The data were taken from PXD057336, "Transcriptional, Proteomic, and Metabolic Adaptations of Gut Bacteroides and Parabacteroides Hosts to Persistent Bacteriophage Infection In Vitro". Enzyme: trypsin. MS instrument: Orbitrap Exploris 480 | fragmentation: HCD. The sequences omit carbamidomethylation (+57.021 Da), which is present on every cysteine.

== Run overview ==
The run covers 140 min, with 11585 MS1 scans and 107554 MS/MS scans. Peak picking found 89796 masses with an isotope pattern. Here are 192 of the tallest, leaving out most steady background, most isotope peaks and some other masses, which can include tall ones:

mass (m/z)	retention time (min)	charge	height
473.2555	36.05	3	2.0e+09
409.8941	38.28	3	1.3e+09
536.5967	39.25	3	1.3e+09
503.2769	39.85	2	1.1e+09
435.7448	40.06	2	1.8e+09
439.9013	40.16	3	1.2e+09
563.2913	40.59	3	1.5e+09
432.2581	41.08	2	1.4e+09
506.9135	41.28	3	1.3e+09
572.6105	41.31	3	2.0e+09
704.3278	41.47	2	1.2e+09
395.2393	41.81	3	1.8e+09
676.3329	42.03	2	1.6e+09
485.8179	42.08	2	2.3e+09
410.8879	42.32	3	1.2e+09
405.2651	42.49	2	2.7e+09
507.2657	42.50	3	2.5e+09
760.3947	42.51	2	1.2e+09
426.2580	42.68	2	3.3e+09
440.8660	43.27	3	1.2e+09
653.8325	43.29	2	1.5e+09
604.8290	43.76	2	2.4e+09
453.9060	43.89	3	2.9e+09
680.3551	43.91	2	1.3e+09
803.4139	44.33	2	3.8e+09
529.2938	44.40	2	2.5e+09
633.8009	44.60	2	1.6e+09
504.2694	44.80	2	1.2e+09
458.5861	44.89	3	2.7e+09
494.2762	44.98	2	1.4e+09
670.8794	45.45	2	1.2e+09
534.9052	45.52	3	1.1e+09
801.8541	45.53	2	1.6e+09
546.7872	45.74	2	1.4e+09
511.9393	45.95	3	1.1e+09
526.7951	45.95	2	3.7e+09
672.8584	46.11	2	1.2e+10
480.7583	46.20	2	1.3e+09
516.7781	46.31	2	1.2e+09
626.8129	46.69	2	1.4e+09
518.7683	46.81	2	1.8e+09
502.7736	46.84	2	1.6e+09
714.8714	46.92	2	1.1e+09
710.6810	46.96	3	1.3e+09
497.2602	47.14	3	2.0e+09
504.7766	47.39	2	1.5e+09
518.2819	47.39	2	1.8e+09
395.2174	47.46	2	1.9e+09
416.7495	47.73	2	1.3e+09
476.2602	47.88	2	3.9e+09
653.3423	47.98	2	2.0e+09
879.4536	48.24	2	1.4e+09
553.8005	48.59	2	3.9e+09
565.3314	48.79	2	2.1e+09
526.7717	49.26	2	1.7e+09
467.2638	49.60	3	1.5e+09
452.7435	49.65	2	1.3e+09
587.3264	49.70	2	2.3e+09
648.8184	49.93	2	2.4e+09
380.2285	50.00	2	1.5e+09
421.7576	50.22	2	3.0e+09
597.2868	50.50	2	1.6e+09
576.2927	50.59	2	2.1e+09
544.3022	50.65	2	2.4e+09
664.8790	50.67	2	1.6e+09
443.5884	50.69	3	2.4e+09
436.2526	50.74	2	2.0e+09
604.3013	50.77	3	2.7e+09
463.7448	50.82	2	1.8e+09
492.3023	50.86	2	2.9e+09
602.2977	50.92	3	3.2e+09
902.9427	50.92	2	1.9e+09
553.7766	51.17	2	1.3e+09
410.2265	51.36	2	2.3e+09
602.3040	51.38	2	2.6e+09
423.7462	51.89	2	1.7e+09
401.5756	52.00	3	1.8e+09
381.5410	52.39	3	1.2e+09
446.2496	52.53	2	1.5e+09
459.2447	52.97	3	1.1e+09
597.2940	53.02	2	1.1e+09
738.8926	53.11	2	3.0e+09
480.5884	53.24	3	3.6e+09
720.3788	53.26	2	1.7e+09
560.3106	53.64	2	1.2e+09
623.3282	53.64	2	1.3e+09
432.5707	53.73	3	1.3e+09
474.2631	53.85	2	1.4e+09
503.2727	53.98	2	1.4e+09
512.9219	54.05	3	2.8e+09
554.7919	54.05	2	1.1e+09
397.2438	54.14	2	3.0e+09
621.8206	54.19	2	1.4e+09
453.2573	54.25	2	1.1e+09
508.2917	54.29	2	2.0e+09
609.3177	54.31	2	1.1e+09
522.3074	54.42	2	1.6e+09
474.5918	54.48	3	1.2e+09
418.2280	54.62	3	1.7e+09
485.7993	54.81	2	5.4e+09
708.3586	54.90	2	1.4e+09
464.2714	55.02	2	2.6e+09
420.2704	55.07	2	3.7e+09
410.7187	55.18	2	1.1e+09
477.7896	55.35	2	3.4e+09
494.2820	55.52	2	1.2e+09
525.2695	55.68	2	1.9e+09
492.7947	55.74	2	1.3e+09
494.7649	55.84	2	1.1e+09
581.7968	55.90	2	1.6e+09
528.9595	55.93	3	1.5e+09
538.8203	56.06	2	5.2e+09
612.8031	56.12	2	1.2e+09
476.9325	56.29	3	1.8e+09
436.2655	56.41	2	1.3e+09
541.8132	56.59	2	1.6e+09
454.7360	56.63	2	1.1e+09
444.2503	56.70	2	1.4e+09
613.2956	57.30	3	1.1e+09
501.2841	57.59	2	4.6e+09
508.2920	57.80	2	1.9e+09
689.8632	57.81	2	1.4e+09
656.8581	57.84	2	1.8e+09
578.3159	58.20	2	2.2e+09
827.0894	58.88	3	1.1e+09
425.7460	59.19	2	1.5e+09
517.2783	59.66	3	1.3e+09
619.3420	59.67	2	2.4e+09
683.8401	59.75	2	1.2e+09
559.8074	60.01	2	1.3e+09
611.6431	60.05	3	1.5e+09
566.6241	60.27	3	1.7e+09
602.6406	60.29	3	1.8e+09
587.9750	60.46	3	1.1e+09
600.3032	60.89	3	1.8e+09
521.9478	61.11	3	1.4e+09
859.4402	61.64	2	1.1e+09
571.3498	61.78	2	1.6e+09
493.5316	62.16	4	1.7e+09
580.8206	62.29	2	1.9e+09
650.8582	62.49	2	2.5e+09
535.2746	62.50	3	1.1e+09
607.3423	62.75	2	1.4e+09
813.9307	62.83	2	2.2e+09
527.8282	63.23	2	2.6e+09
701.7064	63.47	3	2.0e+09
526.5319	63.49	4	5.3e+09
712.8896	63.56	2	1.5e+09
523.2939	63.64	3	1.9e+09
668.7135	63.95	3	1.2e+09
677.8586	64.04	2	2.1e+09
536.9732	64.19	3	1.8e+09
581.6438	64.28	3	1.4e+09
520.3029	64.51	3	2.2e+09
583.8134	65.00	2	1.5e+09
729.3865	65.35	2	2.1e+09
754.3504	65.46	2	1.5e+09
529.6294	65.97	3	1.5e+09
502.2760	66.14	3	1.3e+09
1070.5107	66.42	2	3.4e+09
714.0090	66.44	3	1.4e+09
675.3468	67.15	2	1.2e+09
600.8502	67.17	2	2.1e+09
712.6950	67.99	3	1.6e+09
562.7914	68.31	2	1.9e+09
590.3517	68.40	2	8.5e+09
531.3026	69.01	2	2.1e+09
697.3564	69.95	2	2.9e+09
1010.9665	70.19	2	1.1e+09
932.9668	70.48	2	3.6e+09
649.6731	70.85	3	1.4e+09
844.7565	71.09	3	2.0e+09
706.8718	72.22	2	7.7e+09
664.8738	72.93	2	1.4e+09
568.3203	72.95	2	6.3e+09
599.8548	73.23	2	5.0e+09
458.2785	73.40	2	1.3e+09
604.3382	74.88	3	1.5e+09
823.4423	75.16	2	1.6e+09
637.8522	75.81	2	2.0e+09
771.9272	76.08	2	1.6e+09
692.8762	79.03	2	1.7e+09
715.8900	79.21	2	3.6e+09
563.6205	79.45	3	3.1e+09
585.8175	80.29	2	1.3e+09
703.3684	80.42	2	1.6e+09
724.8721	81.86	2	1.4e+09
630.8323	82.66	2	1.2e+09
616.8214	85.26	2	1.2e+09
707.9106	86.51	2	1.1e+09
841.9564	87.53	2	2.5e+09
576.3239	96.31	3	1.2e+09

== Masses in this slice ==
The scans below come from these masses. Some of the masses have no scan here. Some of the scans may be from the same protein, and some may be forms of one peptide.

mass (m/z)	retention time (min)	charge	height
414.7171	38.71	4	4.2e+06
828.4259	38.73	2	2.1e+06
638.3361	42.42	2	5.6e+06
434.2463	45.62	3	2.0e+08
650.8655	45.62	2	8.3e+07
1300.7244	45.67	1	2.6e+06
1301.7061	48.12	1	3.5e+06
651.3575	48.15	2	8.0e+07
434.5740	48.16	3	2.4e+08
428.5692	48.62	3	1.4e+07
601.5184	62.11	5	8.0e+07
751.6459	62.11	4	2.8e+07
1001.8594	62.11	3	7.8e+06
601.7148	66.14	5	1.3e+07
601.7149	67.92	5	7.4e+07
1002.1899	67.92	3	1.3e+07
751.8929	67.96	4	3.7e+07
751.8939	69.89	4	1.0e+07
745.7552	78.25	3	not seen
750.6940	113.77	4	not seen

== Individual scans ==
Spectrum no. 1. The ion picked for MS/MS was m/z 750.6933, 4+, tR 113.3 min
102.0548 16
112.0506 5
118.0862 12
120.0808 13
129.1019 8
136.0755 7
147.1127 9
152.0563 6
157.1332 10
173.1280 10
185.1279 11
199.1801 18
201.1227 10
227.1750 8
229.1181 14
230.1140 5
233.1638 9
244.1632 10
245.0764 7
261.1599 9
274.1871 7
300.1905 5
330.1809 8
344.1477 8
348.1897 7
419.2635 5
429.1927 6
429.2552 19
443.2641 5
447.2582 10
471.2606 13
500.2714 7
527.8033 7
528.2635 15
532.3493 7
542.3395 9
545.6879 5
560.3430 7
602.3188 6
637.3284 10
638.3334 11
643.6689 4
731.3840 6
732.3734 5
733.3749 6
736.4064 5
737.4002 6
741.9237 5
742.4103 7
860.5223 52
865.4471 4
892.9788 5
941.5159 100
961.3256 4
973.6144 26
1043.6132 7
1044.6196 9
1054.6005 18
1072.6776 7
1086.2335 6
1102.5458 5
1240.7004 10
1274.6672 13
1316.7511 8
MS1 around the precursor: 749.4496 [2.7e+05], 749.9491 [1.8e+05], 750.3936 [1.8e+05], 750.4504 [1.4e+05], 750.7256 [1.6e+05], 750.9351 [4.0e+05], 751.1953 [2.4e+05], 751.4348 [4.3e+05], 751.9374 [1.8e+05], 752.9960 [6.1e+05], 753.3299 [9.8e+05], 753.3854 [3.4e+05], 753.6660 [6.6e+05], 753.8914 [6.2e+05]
Peptide matches: unassigned

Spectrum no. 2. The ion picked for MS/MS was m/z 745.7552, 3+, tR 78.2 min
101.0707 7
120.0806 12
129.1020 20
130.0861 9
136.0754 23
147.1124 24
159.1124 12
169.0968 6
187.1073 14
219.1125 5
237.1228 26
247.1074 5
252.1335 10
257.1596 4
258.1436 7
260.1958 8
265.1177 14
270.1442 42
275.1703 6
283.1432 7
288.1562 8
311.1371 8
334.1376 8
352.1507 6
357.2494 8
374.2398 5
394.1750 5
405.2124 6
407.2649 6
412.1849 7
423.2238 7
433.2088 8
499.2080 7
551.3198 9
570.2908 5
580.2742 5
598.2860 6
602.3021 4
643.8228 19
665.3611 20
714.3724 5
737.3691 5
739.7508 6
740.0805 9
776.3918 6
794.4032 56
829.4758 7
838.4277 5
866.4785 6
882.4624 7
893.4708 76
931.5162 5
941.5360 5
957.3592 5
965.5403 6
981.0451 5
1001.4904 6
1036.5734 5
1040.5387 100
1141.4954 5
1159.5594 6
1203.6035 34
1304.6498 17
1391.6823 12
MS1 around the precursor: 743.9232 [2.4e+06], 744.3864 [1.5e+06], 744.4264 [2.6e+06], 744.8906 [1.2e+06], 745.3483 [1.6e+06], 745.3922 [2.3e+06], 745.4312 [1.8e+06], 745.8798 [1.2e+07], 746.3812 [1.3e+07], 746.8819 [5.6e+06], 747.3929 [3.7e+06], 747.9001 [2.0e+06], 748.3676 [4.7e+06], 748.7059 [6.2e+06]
Peptide matches: {"TVTANGAYSVKTIEDIVVKVK": 0.60, "APTYRTKENAIIEVELFIK": 0.10}
Different peptides fit this precursor.
From: Major fimbrial subunit protein (FimA) (ERS852429_01249, A0A173SYR0, Parabacteroides distasonis), if the peptide is right
Peak annotations (first sequence): {"147.1124": "y1", "931.5162": "b18^2+", "129.1020": "y1-H2O", "130.0861": "y1-NH3", "357.2494": "y3-NH3", "598.2860": "b7-NH3", "1036.5734": "b20-NH3^2+", "739.7508": "p-H2O^3+", "740.0805": "p-NH3^3+", "136.0754": "immonium Y"}
Likely co-fragmented peptide: VSTYFVENGSFLK/2 at m/z 745.88, with b2 187.1073, y2 260.1958, b3 288.1562, y3 407.2649, y5 551.3198, y6 665.3611, y7 794.4032, y8 893.4708, y9 1040.5387, y10 1203.6035, y11 1304.6498, y12 1391.6823

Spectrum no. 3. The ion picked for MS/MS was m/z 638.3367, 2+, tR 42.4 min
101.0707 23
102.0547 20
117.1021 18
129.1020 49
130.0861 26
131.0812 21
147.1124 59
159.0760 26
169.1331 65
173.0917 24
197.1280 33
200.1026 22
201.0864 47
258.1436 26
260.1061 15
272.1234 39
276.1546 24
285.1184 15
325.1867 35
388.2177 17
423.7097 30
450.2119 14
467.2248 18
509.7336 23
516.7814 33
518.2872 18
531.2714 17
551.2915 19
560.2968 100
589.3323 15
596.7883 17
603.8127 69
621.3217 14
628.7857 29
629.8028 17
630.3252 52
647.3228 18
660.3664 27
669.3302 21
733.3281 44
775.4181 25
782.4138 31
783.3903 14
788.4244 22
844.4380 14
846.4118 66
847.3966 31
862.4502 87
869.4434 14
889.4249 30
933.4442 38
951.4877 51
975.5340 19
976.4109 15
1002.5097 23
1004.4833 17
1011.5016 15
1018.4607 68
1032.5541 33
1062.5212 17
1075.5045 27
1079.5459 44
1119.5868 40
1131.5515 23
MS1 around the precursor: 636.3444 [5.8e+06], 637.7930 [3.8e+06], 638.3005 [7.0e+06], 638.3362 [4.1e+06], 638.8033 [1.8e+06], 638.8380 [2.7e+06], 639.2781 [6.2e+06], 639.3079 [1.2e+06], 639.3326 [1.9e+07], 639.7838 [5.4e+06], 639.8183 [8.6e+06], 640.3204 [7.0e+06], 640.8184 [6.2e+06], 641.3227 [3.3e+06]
Peptide matches: {"NWLSKEELEK": 0.90}
From: 6-bladed beta-propeller (DW027_06110, A0A412VYU4, Bacteroides xylanisolvens)
Peak annotations: {"147.1124": "y1", "276.1546": "y2", "647.3228": "y5", "775.4181": "y6", "862.4502": "y7", "975.5340": "y8", "129.1020": "y1-H2O", "130.0861": "y1-NH3", "258.1436": "y2-H2O", "844.4380": "y7-H2O", "102.0547": "immonium E"}

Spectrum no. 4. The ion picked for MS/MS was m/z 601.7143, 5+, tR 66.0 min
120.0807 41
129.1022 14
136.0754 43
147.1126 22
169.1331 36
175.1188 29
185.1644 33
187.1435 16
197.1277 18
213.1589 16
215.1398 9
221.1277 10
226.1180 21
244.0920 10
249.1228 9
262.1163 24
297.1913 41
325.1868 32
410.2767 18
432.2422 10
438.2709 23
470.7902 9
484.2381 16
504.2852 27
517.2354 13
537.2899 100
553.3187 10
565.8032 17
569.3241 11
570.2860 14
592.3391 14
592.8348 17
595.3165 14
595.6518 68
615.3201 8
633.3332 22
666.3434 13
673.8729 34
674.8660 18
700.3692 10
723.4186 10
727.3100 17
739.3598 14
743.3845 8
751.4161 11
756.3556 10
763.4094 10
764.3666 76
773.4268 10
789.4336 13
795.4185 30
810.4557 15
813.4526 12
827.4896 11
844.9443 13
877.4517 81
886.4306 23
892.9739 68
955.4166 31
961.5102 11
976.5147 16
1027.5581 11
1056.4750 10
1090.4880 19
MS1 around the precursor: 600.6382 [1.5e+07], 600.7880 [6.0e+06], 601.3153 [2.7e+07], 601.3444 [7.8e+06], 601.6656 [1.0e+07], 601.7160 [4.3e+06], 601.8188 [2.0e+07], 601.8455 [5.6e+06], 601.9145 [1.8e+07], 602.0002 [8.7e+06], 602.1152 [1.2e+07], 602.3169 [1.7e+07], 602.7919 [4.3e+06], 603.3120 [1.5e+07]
Peptide matches: {"LTN[Deamidated]GKEVNSYIPGEGHNLQEHSIVLVR": 0.45}
From: Small ribosomal subunit protein uS12 (rpsL, A6LEJ5, Parabacteroides distasonis), if the peptide is right
Peak annotations: {"175.1188": "y1", "751.4161": "y13^2+", "892.9739": "y16^2+", "595.6518": "y16^3+", "215.1398": "b2", "197.1277": "b2-H2O", "187.1435": "a2", "244.0920": "int. GEG", "136.0754": "immonium Y"}

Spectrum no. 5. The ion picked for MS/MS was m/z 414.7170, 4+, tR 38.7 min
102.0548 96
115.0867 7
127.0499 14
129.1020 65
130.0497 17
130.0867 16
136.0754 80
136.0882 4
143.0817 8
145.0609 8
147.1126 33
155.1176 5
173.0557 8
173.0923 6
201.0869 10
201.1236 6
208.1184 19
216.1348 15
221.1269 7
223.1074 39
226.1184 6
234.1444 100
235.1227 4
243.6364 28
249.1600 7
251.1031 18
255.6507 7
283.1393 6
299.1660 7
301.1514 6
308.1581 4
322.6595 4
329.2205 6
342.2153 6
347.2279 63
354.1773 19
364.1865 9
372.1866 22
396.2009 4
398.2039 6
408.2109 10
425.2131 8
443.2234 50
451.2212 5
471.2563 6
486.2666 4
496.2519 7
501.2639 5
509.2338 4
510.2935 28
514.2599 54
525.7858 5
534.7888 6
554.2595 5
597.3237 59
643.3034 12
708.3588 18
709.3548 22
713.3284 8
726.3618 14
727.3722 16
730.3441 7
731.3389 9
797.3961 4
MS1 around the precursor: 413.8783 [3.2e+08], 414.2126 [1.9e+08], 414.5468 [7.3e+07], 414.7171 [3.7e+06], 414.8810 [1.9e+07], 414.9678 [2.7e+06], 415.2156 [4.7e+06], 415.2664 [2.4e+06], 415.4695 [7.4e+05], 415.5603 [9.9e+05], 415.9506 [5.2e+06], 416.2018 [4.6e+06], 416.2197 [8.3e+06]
Peptide matches: {"GDKAAAEAYFGKAAGTK": 0.99}
From: a variant or close relative of Tetratricopeptide repeat protein (DWX27_16610, A0A412P5Y6, Bacteroides intestinalis)
Peak annotations: {"147.1126": "y1", "173.0557": "b2", "301.1514": "b3", "372.1866": "b4", "443.2234": "b5", "514.2599": "b6", "643.3034": "b7", "451.2212": "b14^3+", "129.1020": "y1-H2O", "130.0867": "y1-NH3", "283.1393": "b3-H2O", "354.1773": "b4-H2O", "425.2131": "b5-H2O", "496.2519": "b6-H2O", "145.0609": "a2", "486.2666": "a6", "342.2153": "int. KAAA", "102.0548": "immonium E", "136.0754": "immonium Y"}

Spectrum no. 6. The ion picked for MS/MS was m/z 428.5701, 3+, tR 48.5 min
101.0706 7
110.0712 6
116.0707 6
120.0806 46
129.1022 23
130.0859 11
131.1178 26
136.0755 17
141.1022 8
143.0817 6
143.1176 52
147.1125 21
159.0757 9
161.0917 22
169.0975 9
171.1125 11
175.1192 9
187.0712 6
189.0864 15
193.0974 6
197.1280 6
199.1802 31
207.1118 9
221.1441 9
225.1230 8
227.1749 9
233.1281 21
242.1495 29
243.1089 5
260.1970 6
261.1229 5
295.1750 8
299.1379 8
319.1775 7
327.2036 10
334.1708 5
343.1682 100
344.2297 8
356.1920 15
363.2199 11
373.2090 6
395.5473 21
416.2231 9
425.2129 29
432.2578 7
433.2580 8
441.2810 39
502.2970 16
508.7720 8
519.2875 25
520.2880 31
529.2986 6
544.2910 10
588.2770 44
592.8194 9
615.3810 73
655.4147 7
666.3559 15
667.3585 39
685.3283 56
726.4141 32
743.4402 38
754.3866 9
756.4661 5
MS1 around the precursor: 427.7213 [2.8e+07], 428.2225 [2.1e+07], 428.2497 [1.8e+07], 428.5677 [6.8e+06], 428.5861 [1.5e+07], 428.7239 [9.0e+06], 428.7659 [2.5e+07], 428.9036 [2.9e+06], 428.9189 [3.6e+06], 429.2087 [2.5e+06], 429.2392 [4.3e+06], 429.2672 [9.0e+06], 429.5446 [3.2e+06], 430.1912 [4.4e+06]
Peptide matches: {"VPATIN[Ammonia-loss]GKFPEK": 0.35}
From: Tetratricopeptide repeat protein (DWX27_16610, A0A412P5Y6, Bacteroides intestinalis), if the peptide is right
Peak annotations: {"147.1125": "y1", "373.2090": "y3", "508.7720": "y9^2+", "544.2910": "y10^2+", "592.8194": "y11^2+", "395.5473": "y11^3+", "197.1280": "b2", "129.1022": "y1-H2O", "130.0859": "y1-NH3", "120.0806": "immonium F"}

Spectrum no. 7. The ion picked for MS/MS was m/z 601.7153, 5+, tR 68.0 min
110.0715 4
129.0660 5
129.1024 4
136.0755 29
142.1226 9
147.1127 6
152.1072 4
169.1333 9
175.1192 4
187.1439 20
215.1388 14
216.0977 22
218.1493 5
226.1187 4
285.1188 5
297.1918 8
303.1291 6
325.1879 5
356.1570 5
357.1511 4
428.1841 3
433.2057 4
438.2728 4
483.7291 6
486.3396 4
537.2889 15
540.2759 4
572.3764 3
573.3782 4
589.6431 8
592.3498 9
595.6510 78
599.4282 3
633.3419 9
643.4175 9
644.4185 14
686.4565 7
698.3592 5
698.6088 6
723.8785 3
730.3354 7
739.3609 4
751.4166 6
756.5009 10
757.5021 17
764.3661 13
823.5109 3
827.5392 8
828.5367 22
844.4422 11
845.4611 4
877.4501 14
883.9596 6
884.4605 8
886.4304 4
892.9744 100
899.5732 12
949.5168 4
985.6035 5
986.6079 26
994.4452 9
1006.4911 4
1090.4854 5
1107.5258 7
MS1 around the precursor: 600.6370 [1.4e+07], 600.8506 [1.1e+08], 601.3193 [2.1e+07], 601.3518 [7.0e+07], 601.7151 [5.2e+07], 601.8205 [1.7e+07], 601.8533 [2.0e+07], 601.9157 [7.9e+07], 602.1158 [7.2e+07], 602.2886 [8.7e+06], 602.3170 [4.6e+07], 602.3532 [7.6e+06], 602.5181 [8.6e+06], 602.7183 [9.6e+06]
Peptide matches: {"LTN[Deamidated]GKEVNSYIPGEGHNLQEHSIVLVR": 0.65, "LTNGKEVN[Deamidated]SYIPGEGHNLQEHSIVLVR": 0.15}
The site of the modification is ambiguous.
From: Small ribosomal subunit protein uS12 (rpsL, A6LEJ5, Parabacteroides distasonis), if the peptide is right
Peak annotations (first sequence): {"175.1192": "y1", "486.3396": "y4", "599.4282": "y5", "686.4565": "y6", "823.5109": "y7", "751.4166": "y13^2+", "844.4422": "y15^2+", "892.9744": "y16^2+", "595.6510": "y16^3+", "949.5168": "y17^2+", "633.3419": "y17^3+", "215.1388": "b2", "1107.5258": "b10", "883.9596": "y16-H2O^2+", "884.4605": "y16-NH3^2+", "187.1439": "a2", "110.0715": "immonium H", "136.0755": "immonium Y"}

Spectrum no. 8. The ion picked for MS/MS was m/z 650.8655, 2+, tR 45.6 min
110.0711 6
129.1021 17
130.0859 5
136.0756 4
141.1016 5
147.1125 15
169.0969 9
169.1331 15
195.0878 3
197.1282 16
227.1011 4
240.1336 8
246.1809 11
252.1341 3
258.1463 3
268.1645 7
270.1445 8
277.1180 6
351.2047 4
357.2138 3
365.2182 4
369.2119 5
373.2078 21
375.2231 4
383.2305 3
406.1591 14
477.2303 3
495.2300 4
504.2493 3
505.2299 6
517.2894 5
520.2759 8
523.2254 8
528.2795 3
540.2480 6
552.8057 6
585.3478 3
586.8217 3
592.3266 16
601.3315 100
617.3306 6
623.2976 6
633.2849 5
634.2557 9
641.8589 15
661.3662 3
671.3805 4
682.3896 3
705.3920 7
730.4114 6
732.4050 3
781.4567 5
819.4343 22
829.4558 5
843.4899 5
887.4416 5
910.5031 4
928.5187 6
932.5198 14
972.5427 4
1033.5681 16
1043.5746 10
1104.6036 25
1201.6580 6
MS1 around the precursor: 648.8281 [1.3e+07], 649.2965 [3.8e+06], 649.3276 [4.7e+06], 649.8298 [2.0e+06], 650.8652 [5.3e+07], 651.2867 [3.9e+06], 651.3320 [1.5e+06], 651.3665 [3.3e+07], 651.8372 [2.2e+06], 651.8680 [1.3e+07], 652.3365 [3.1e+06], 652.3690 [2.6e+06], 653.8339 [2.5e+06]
Peptide matches: {"VPATINGKFPEK": 0.99}
From: Tetratricopeptide repeat protein (DWX27_16610, A0A412P5Y6, Bacteroides intestinalis)
Peak annotations: {"147.1125": "y1", "373.2078": "y3", "520.2759": "y4", "705.3920": "y6", "819.4343": "y7", "932.5198": "y8", "1033.5681": "y9", "517.2894": "y9^2+", "1104.6036": "y10", "552.8057": "y10^2+", "1201.6580": "y11", "601.3315": "y11^2+", "197.1282": "b2", "268.1645": "b3", "369.2119": "b4", "781.4567": "b8", "928.5187": "b9", "129.1021": "y1-H2O", "130.0859": "y1-NH3", "258.1463": "y2-H2O", "592.3266": "y11-H2O^2+", "351.2047": "b4-H2O", "169.1331": "a2", "641.8589": "p-H2O^2+", "141.1016": "int. PA-CO", "169.0969": "int. PA", "227.1011": "int. PE", "252.1341": "int. PAT-H2O", "270.1445": "int. PAT", "383.2305": "int. PATI"}

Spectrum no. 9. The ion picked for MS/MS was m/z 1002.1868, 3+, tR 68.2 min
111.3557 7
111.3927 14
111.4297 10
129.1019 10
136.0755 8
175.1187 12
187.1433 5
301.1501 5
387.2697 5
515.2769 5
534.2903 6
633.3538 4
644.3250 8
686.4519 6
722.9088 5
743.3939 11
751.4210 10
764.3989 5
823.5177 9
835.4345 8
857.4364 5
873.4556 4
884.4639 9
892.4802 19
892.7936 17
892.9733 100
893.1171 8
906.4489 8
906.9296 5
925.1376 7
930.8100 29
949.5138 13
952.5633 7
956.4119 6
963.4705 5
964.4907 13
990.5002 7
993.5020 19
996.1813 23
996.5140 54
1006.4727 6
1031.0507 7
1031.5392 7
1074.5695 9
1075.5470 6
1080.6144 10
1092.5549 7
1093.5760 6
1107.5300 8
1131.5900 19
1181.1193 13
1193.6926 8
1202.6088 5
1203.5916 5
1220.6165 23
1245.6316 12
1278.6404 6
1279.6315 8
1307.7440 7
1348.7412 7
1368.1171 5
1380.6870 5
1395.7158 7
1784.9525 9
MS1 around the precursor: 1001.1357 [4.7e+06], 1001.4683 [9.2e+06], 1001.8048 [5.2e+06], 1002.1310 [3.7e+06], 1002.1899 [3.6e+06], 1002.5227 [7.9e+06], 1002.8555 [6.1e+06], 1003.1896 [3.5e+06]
Peptide matches: {"LTN[Deamidated]GKEVNSYIPGEGHNLQEHSIVLVR": 0.95}
From: Small ribosomal subunit protein uS12 (rpsL, A6LEJ5, Parabacteroides distasonis)
Peak annotations: {"175.1187": "y1", "387.2697": "y3", "686.4519": "y6", "823.5177": "y7", "952.5633": "y8", "1080.6144": "y9", "1193.6926": "y10", "1307.7440": "y11", "722.9088": "y12^2+", "751.4210": "y13^2+", "1784.9525": "y16", "892.9733": "y16^2+", "949.5138": "y17^2+", "1031.0507": "y18^2+", "1074.5695": "y19^2+", "1131.5900": "y20^2+", "1181.1193": "y21^2+", "1245.6316": "y22^2+", "1395.7158": "y25^2+", "930.8100": "y25^3+", "964.4907": "y26^3+", "515.2769": "b5", "644.3250": "b6", "743.3939": "b7", "857.4364": "b8", "1107.5300": "b10", "1220.6165": "b11", "906.4489": "b17^2+", "1203.5916": "b22^2+", "835.4345": "y15-H2O^2+", "884.4639": "y16-NH3^2+", "1202.6088": "b11-H2O", "187.1433": "a2", "996.1813": "p-H2O^3+", "996.5140": "p-NH3^3+", "301.1501": "int. N[Deamidated]GK", "136.0755": "immonium Y"}

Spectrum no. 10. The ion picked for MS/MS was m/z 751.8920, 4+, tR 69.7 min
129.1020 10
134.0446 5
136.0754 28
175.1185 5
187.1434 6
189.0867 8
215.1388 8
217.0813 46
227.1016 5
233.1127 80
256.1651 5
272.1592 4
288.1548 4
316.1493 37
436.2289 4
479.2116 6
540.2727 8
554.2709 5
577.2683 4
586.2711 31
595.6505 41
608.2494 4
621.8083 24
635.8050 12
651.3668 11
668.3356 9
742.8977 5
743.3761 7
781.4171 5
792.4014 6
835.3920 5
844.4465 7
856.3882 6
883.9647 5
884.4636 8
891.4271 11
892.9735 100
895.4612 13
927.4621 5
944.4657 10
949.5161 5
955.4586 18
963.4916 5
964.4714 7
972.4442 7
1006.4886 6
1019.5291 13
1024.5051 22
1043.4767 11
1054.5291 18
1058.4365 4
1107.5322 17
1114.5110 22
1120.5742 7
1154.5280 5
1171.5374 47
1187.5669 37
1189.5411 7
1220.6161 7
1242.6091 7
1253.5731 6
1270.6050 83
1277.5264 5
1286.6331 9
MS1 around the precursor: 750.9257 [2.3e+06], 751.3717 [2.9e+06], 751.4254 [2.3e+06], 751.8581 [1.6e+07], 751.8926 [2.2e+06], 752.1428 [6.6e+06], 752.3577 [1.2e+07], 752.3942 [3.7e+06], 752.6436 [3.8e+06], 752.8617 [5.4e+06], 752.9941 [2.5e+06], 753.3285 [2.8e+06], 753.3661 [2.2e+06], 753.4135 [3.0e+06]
Peptide matches: {"LTN[Deamidated]GKEVNSYIPGEGHNLQEHSIVLVR": 0.50, "LTNGKEVN[Deamidated]SYIPGEGHNLQEHSIVLVR": 0.10}
The site of the modification is ambiguous.
From: Small ribosomal subunit protein uS12 (rpsL, A6LEJ5, Parabacteroides distasonis), if the peptide is right
Peak annotations (first sequence): {"175.1185": "y1", "844.4465": "y15^2+", "892.9735": "y16^2+", "595.6505": "y16^3+", "949.5161": "y17^2+", "215.1388": "b2", "944.4657": "b9", "1107.5322": "b10", "554.2709": "b10^2+", "1220.6161": "b11", "742.8977": "y13-NH3^2+", "883.9647": "y16-H2O^2+", "884.4636": "y16-NH3^2+", "187.1434": "a2", "136.0754": "immonium Y"}

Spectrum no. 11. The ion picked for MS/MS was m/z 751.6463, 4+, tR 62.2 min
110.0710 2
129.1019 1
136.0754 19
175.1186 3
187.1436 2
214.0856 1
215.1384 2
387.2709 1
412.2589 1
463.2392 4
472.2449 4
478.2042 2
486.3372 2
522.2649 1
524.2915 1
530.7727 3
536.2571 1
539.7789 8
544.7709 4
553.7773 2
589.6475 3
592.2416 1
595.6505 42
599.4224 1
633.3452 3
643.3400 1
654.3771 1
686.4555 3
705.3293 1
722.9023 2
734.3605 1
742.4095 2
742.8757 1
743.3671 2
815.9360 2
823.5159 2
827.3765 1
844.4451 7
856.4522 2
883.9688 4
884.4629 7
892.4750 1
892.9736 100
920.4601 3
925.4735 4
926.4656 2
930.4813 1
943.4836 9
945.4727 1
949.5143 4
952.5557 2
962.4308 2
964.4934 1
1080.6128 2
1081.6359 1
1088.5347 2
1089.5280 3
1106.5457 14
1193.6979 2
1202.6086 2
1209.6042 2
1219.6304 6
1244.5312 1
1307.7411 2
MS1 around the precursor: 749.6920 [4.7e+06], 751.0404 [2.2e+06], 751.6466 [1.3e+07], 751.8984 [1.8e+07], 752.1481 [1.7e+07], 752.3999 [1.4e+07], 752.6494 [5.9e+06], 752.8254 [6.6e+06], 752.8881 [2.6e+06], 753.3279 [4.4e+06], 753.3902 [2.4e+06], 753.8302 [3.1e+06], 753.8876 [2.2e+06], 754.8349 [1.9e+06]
Against scan 9, this peptide measures about 0.98 Da lighter. Shared peaks include that scan's y7, y8, y9, y10, y11, y12^2+, y16^2+ and y17^2+. Moved by the same mass: that scan's b6 to 643.3400, b7 to 742.4095, b8 to 856.4522, b10 to 1106.5457, b11 to 1219.6304.
Peptide matches: {"LTNGKEVNSYIPGEGHNLQEHSIVLVR": 0.99}
From: Small ribosomal subunit protein uS12 (rpsL, A6LEJ5, Parabacteroides distasonis)
Peak annotations: {"175.1186": "y1", "387.2709": "y3", "486.3372": "y4", "599.4224": "y5", "686.4555": "y6", "823.5159": "y7", "412.2589": "y7^2+", "952.5557": "y8", "1080.6128": "y9", "1193.6979": "y10", "1307.7411": "y11", "654.3771": "y11^2+", "722.9023": "y12^2+", "815.9360": "y14^2+", "844.4451": "y15^2+", "892.9736": "y16^2+", "595.6505": "y16^3+", "949.5143": "y17^2+", "633.3452": "y17^3+", "892.4750": "y24^3+", "930.4813": "y25^3+", "215.1384": "b2", "643.3400": "b6", "742.4095": "b7", "856.4522": "b8", "943.4836": "b9", "472.2449": "b9^2+", "1106.5457": "b10", "553.7773": "b10^2+", "1219.6304": "b11", "883.9688": "y16-H2O^2+", "884.4629": "y16-NH3^2+", "925.4735": "b9-H2O", "463.2392": "b9-H2O^2+", "1088.5347": "b10-H2O", "1089.5280": "b10-NH3", "544.7709": "b10-H2O^2+", "1202.6086": "b11-NH3", "742.8757": "b14-H2O^2+", "743.3671": "b14-NH3^2+", "187.1436": "a2", "478.2042": "int. PGEGH", "110.0710": "immonium H", "136.0754": "immonium Y"}

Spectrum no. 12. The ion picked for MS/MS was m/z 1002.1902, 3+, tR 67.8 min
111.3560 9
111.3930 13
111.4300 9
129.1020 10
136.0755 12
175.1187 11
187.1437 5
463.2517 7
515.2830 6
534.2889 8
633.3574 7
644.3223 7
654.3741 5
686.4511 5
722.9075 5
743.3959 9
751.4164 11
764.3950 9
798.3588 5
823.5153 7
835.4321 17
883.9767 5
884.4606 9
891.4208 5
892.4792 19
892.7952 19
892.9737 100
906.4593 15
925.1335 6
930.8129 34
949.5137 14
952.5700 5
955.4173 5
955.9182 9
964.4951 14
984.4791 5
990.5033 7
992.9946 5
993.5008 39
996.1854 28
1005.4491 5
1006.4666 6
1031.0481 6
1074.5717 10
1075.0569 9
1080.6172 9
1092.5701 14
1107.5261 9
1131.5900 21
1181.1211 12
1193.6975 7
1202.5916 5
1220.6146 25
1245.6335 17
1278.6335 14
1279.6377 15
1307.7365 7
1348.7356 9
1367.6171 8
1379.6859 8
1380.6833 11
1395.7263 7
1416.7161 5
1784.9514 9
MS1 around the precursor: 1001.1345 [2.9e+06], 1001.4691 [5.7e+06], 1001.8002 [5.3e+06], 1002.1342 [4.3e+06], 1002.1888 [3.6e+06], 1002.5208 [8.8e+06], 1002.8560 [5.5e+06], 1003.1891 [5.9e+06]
The same precursor as scan 9 and at about the same time. Shared peaks include scan 9's y18^2+, y19^2+, y20^2+, y21^2+, y22^2+, y25^2+, y25^3+ and y26^3+.
Peptide matches: {"LTN[Deamidated]GKEVNSYIPGEGHNLQEHSIVLVR": 0.95}
From: Small ribosomal subunit protein uS12 (rpsL, A6LEJ5, Parabacteroides distasonis)
Peak annotations: {"175.1187": "y1", "686.4511": "y6", "823.5153": "y7", "952.5700": "y8", "1080.6172": "y9", "1193.6975": "y10", "1307.7365": "y11", "654.3741": "y11^2+", "722.9075": "y12^2+", "751.4164": "y13^2+", "1784.9514": "y16", "892.9737": "y16^2+", "949.5137": "y17^2+", "1031.0481": "y18^2+", "1074.5717": "y19^2+", "1131.5900": "y20^2+", "1181.1211": "y21^2+", "1245.6335": "y22^2+", "1395.7263": "y25^2+", "930.8129": "y25^3+", "964.4951": "y26^3+", "515.2830": "b5", "644.3223": "b6", "743.3959": "b7", "1107.5261": "b10", "1220.6146": "b11", "835.4321": "y15-H2O^2+", "883.9767": "y16-H2O^2+", "884.4606": "y16-NH3^2+", "1202.5916": "b11-H2O", "187.1437": "a2", "996.1854": "p-H2O^3+", "136.0755": "immonium Y"}

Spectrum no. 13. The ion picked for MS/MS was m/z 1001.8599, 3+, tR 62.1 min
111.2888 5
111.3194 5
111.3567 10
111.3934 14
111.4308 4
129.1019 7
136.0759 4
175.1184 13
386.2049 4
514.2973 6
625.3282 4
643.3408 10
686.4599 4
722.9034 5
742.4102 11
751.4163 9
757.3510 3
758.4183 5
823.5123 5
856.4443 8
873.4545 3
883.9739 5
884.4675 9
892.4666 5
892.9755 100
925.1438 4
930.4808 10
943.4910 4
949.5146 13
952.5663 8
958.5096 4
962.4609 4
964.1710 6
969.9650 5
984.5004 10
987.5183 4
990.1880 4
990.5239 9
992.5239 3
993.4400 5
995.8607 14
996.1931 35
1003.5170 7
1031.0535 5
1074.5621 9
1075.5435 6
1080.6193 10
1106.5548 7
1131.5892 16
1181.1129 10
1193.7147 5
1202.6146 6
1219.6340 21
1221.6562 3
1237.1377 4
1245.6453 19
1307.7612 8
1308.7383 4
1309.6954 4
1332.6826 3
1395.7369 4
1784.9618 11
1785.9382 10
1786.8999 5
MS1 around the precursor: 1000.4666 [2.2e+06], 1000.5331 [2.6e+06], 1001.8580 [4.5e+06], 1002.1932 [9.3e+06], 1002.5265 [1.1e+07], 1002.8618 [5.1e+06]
The same neutral mass as scan 11, at another charge and at about the same time. The peaks in common include scan 11's y9, y10, y11, y12^2+, y16^2+, y17^2+, y24^3+ and y25^3+.
Peptide matches: {"LTNGKEVNSYIPGEGHNLQEHSIVLVR": 0.99}
From: Small ribosomal subunit protein uS12 (rpsL, A6LEJ5, Parabacteroides distasonis)
Peak annotations: {"175.1184": "y1", "686.4599": "y6", "823.5123": "y7", "952.5663": "y8", "1080.6193": "y9", "1193.7147": "y10", "1307.7612": "y11", "722.9034": "y12^2+", "751.4163": "y13^2+", "1784.9618": "y16", "892.9755": "y16^2+", "949.5146": "y17^2+", "1031.0535": "y18^2+", "1074.5621": "y19^2+", "1131.5892": "y20^2+", "1181.1129": "y21^2+", "1245.6453": "y22^2+", "1309.6954": "y23^2+", "892.4666": "y24^3+", "930.4808": "y25^3+", "964.1710": "y26^3+", "386.2049": "b4", "514.2973": "b5", "643.3408": "b6", "742.4102": "b7", "856.4443": "b8", "943.4910": "b9", "1106.5548": "b10", "1219.6340": "b11", "883.9739": "y16-H2O^2+", "884.4675": "y16-NH3^2+", "1237.1377": "y22-NH3^2+", "625.3282": "b6-H2O", "1202.6146": "b11-NH3", "995.8607": "p-H2O^3+", "996.1931": "p-NH3^3+", "136.0759": "immonium Y"}

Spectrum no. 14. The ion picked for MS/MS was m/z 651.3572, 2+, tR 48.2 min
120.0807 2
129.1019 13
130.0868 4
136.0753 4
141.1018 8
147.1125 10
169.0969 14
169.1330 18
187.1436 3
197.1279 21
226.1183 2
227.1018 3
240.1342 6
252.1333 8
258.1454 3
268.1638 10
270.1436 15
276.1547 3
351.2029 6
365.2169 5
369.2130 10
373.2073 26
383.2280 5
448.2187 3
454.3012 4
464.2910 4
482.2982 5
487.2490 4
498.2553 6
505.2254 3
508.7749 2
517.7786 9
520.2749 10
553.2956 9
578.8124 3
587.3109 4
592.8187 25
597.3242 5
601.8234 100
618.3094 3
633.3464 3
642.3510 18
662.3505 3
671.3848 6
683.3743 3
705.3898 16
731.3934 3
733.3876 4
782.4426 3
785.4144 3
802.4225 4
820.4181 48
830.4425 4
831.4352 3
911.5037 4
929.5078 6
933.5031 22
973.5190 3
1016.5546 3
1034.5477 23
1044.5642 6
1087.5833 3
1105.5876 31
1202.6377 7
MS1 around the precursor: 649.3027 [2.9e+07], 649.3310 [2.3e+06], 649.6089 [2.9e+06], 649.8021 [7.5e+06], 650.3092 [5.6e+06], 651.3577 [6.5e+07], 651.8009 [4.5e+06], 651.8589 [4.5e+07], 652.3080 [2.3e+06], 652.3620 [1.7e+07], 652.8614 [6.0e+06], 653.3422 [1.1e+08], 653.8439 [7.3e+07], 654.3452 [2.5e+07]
Against scan 8, this peptide measures about 0.98 Da heavier. Recurring here: scan 8's b2, b3, b4, y1, y3, y4 and y6. Shifted by that mass: scan 8's b8 to 782.4426, b9 to 929.5078, y7 to 820.4181, y8 to 933.5031, y9 to 1034.5477.
Peptide matches: {"VPATIN[Deamidated]GKFPEK": 0.99}
From: Tetratricopeptide repeat protein (DWX27_16610, A0A412P5Y6, Bacteroides intestinalis)
Peak annotations: {"147.1125": "y1", "276.1547": "y2", "373.2073": "y3", "520.2749": "y4", "705.3898": "y6", "820.4181": "y7", "933.5031": "y8", "1034.5477": "y9", "517.7786": "y9^2+", "1105.5876": "y10", "553.2956": "y10^2+", "1202.6377": "y11", "601.8234": "y11^2+", "197.1279": "b2", "268.1638": "b3", "369.2130": "b4", "482.2982": "b5", "597.3242": "b6", "782.4426": "b8", "929.5078": "b9", "129.1019": "y1-H2O", "130.0868": "y1-NH3", "258.1454": "y2-H2O", "508.7749": "y9-H2O^2+", "1087.5833": "y10-H2O", "592.8187": "y11-H2O^2+", "351.2029": "b4-H2O", "911.5037": "b9-H2O", "169.1330": "a2", "454.3012": "a5", "642.3510": "p-H2O^2+", "141.1018": "int. PA-CO", "169.0969": "int. PA", "227.1018": "int. PE", "252.1333": "int. PAT-H2O", "270.1436": "int. PAT", "383.2280": "int. PATI", "448.2187": "int. N[Deamidated]GKF", "498.2553": "int. PATIN[Deamidated]", "120.0807": "immonium F"}

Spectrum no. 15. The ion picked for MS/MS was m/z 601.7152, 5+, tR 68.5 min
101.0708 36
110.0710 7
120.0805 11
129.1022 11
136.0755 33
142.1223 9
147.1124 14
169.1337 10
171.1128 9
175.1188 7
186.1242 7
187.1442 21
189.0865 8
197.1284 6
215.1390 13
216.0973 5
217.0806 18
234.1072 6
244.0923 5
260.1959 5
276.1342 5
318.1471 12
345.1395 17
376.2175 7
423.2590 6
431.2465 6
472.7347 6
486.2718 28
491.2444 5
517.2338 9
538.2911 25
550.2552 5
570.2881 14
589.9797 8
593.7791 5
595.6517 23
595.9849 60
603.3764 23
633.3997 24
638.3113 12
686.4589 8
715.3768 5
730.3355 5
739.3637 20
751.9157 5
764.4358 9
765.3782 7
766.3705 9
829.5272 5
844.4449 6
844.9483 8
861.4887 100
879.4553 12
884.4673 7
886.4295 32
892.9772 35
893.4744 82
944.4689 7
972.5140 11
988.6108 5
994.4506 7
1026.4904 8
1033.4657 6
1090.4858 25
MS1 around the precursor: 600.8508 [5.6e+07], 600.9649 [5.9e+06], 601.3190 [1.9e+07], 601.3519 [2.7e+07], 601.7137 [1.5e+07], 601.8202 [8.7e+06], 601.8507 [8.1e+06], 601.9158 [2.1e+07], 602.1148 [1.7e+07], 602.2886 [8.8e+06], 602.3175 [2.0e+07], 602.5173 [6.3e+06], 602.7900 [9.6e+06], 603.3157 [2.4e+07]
Peptide matches: {"LTNGKEVNSYIPGEGHN[Deamidated]LQEHSIVLVR": 0.40, "LTNGKEVNSYIPGEGHNLQ[Deamidated]EHSIVLVR": 0.10}
The site of the modification is ambiguous.
From: Small ribosomal subunit protein uS12 (rpsL, A6LEJ5, Parabacteroides distasonis), if the peptide is right
Peak annotations (first sequence): {"175.1188": "y1", "686.4589": "y6", "751.9157": "y13^2+", "844.9483": "y15^2+", "893.4744": "y16^2+", "595.9849": "y16^3+", "215.1390": "b2", "884.4673": "y16-H2O^2+", "197.1284": "b2-H2O", "187.1442": "a2", "101.0708": "immonium Q", "110.0710": "immonium H", "136.0755": "immonium Y"}

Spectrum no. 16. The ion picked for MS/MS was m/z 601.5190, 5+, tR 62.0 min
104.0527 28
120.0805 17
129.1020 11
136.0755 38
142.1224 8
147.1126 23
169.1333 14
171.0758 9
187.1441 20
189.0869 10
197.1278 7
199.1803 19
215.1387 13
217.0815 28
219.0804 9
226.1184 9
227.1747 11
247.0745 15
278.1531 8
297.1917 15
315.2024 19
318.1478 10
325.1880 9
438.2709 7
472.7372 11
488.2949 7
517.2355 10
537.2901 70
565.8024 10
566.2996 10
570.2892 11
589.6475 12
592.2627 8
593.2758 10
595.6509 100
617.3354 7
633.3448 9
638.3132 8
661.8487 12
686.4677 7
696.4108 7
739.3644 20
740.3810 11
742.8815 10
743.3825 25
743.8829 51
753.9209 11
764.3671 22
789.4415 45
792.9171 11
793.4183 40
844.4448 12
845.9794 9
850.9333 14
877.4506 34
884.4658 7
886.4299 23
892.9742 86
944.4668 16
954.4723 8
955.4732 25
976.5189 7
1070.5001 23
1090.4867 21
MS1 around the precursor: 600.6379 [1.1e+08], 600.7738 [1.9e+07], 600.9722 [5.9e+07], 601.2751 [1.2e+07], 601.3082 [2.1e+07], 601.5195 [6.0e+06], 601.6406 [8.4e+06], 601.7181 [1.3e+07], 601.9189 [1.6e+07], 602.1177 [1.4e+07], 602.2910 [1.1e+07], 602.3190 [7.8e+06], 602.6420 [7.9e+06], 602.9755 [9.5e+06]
The same neutral mass as scan 11, in a different charge state and at about the same time. Shared peaks include scan 11's b2, y15^2+, y16^2+, y16^3+ and y17^3+.
Peptide matches: {"LTNGKEVNSYIPGEGHNLQEHSIVLVR": 0.60}
From: Small ribosomal subunit protein uS12 (rpsL, A6LEJ5, Parabacteroides distasonis), if the peptide is right
Peak annotations: {"844.4448": "y15^2+", "892.9742": "y16^2+", "595.6509": "y16^3+", "633.3448": "y17^3+", "215.1387": "b2", "884.4658": "y16-NH3^2+", "197.1278": "b2-H2O", "187.1441": "a2", "136.0755": "immonium Y"}

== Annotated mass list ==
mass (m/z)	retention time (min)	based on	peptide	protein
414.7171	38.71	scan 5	GDKAAAEAYFGKAAGTK	a variant or close relative of Tetratricopeptide repeat protein (A0A412P5Y6)
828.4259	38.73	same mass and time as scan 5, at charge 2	GDKAAAEAYFGKAAGTK	a variant or close relative of Tetratricopeptide repeat protein (A0A412P5Y6)
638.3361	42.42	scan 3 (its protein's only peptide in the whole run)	NWLSKEELEK	6-bladed beta-propeller (A0A412VYU4) (rests on one peptide)
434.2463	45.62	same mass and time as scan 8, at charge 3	VPATINGKFPEK	Tetratricopeptide repeat protein (A0A412P5Y6)
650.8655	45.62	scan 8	VPATINGKFPEK	Tetratricopeptide repeat protein (A0A412P5Y6)
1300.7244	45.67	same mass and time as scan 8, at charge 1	VPATINGKFPEK	Tetratricopeptide repeat protein (A0A412P5Y6)
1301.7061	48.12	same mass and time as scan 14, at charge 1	VPATIN[Deamidated]GKFPEK	Tetratricopeptide repeat protein (A0A412P5Y6)
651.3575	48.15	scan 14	VPATIN[Deamidated]GKFPEK	Tetratricopeptide repeat protein (A0A412P5Y6)
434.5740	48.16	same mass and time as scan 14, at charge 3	VPATIN[Deamidated]GKFPEK	Tetratricopeptide repeat protein (A0A412P5Y6)
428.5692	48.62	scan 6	VPATIN[Ammonia-loss]GKFPEK (only a guess)	Tetratricopeptide repeat protein (A0A412P5Y6), if the peptide is right
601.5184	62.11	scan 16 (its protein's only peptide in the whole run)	LTNGKEVNSYIPGEGHNLQEHSIVLVR (uncertain)	rpsL, if the peptide is right (rests on one peptide)
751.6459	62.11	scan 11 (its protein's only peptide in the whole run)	LTNGKEVNSYIPGEGHNLQEHSIVLVR	rpsL (rests on one peptide)
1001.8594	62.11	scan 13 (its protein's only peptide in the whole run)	LTNGKEVNSYIPGEGHNLQEHSIVLVR	rpsL (rests on one peptide)
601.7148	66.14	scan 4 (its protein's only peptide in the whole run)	LTN[Deamidated]GKEVNSYIPGEGHNLQEHSIVLVR (only a guess)	rpsL, if the peptide is right (rests on one peptide)
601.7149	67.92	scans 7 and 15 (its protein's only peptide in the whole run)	LTN[Deamidated]GKEVNSYIPGEGHNLQEHSIVLVR (uncertain)	rpsL, if the peptide is right (rests on one peptide)
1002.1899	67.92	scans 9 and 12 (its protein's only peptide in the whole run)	LTN[Deamidated]GKEVNSYIPGEGHNLQEHSIVLVR	rpsL (rests on one peptide)
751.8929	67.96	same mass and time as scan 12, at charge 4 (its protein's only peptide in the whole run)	LTN[Deamidated]GKEVNSYIPGEGHNLQEHSIVLVR	rpsL (rests on one peptide)
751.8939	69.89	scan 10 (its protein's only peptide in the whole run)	LTN[Deamidated]GKEVNSYIPGEGHNLQEHSIVLVR (only a guess)	rpsL, if the peptide is right (rests on one peptide)
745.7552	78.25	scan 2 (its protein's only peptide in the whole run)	TVTANGAYSVKTIEDIVVKVK (uncertain)	Major fimbrial subunit protein (FimA) (A0A173SYR0), if the peptide is right (rests on one peptide)
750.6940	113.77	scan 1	unassigned	-

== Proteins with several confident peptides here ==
- Scans 5, 8 and 14: 2 peptides of Tetratricopeptide repeat protein (DWX27_16610, A0A412P5Y6, Bacteroides intestinalis) or of its close relatives. Scan 6 may belong here too.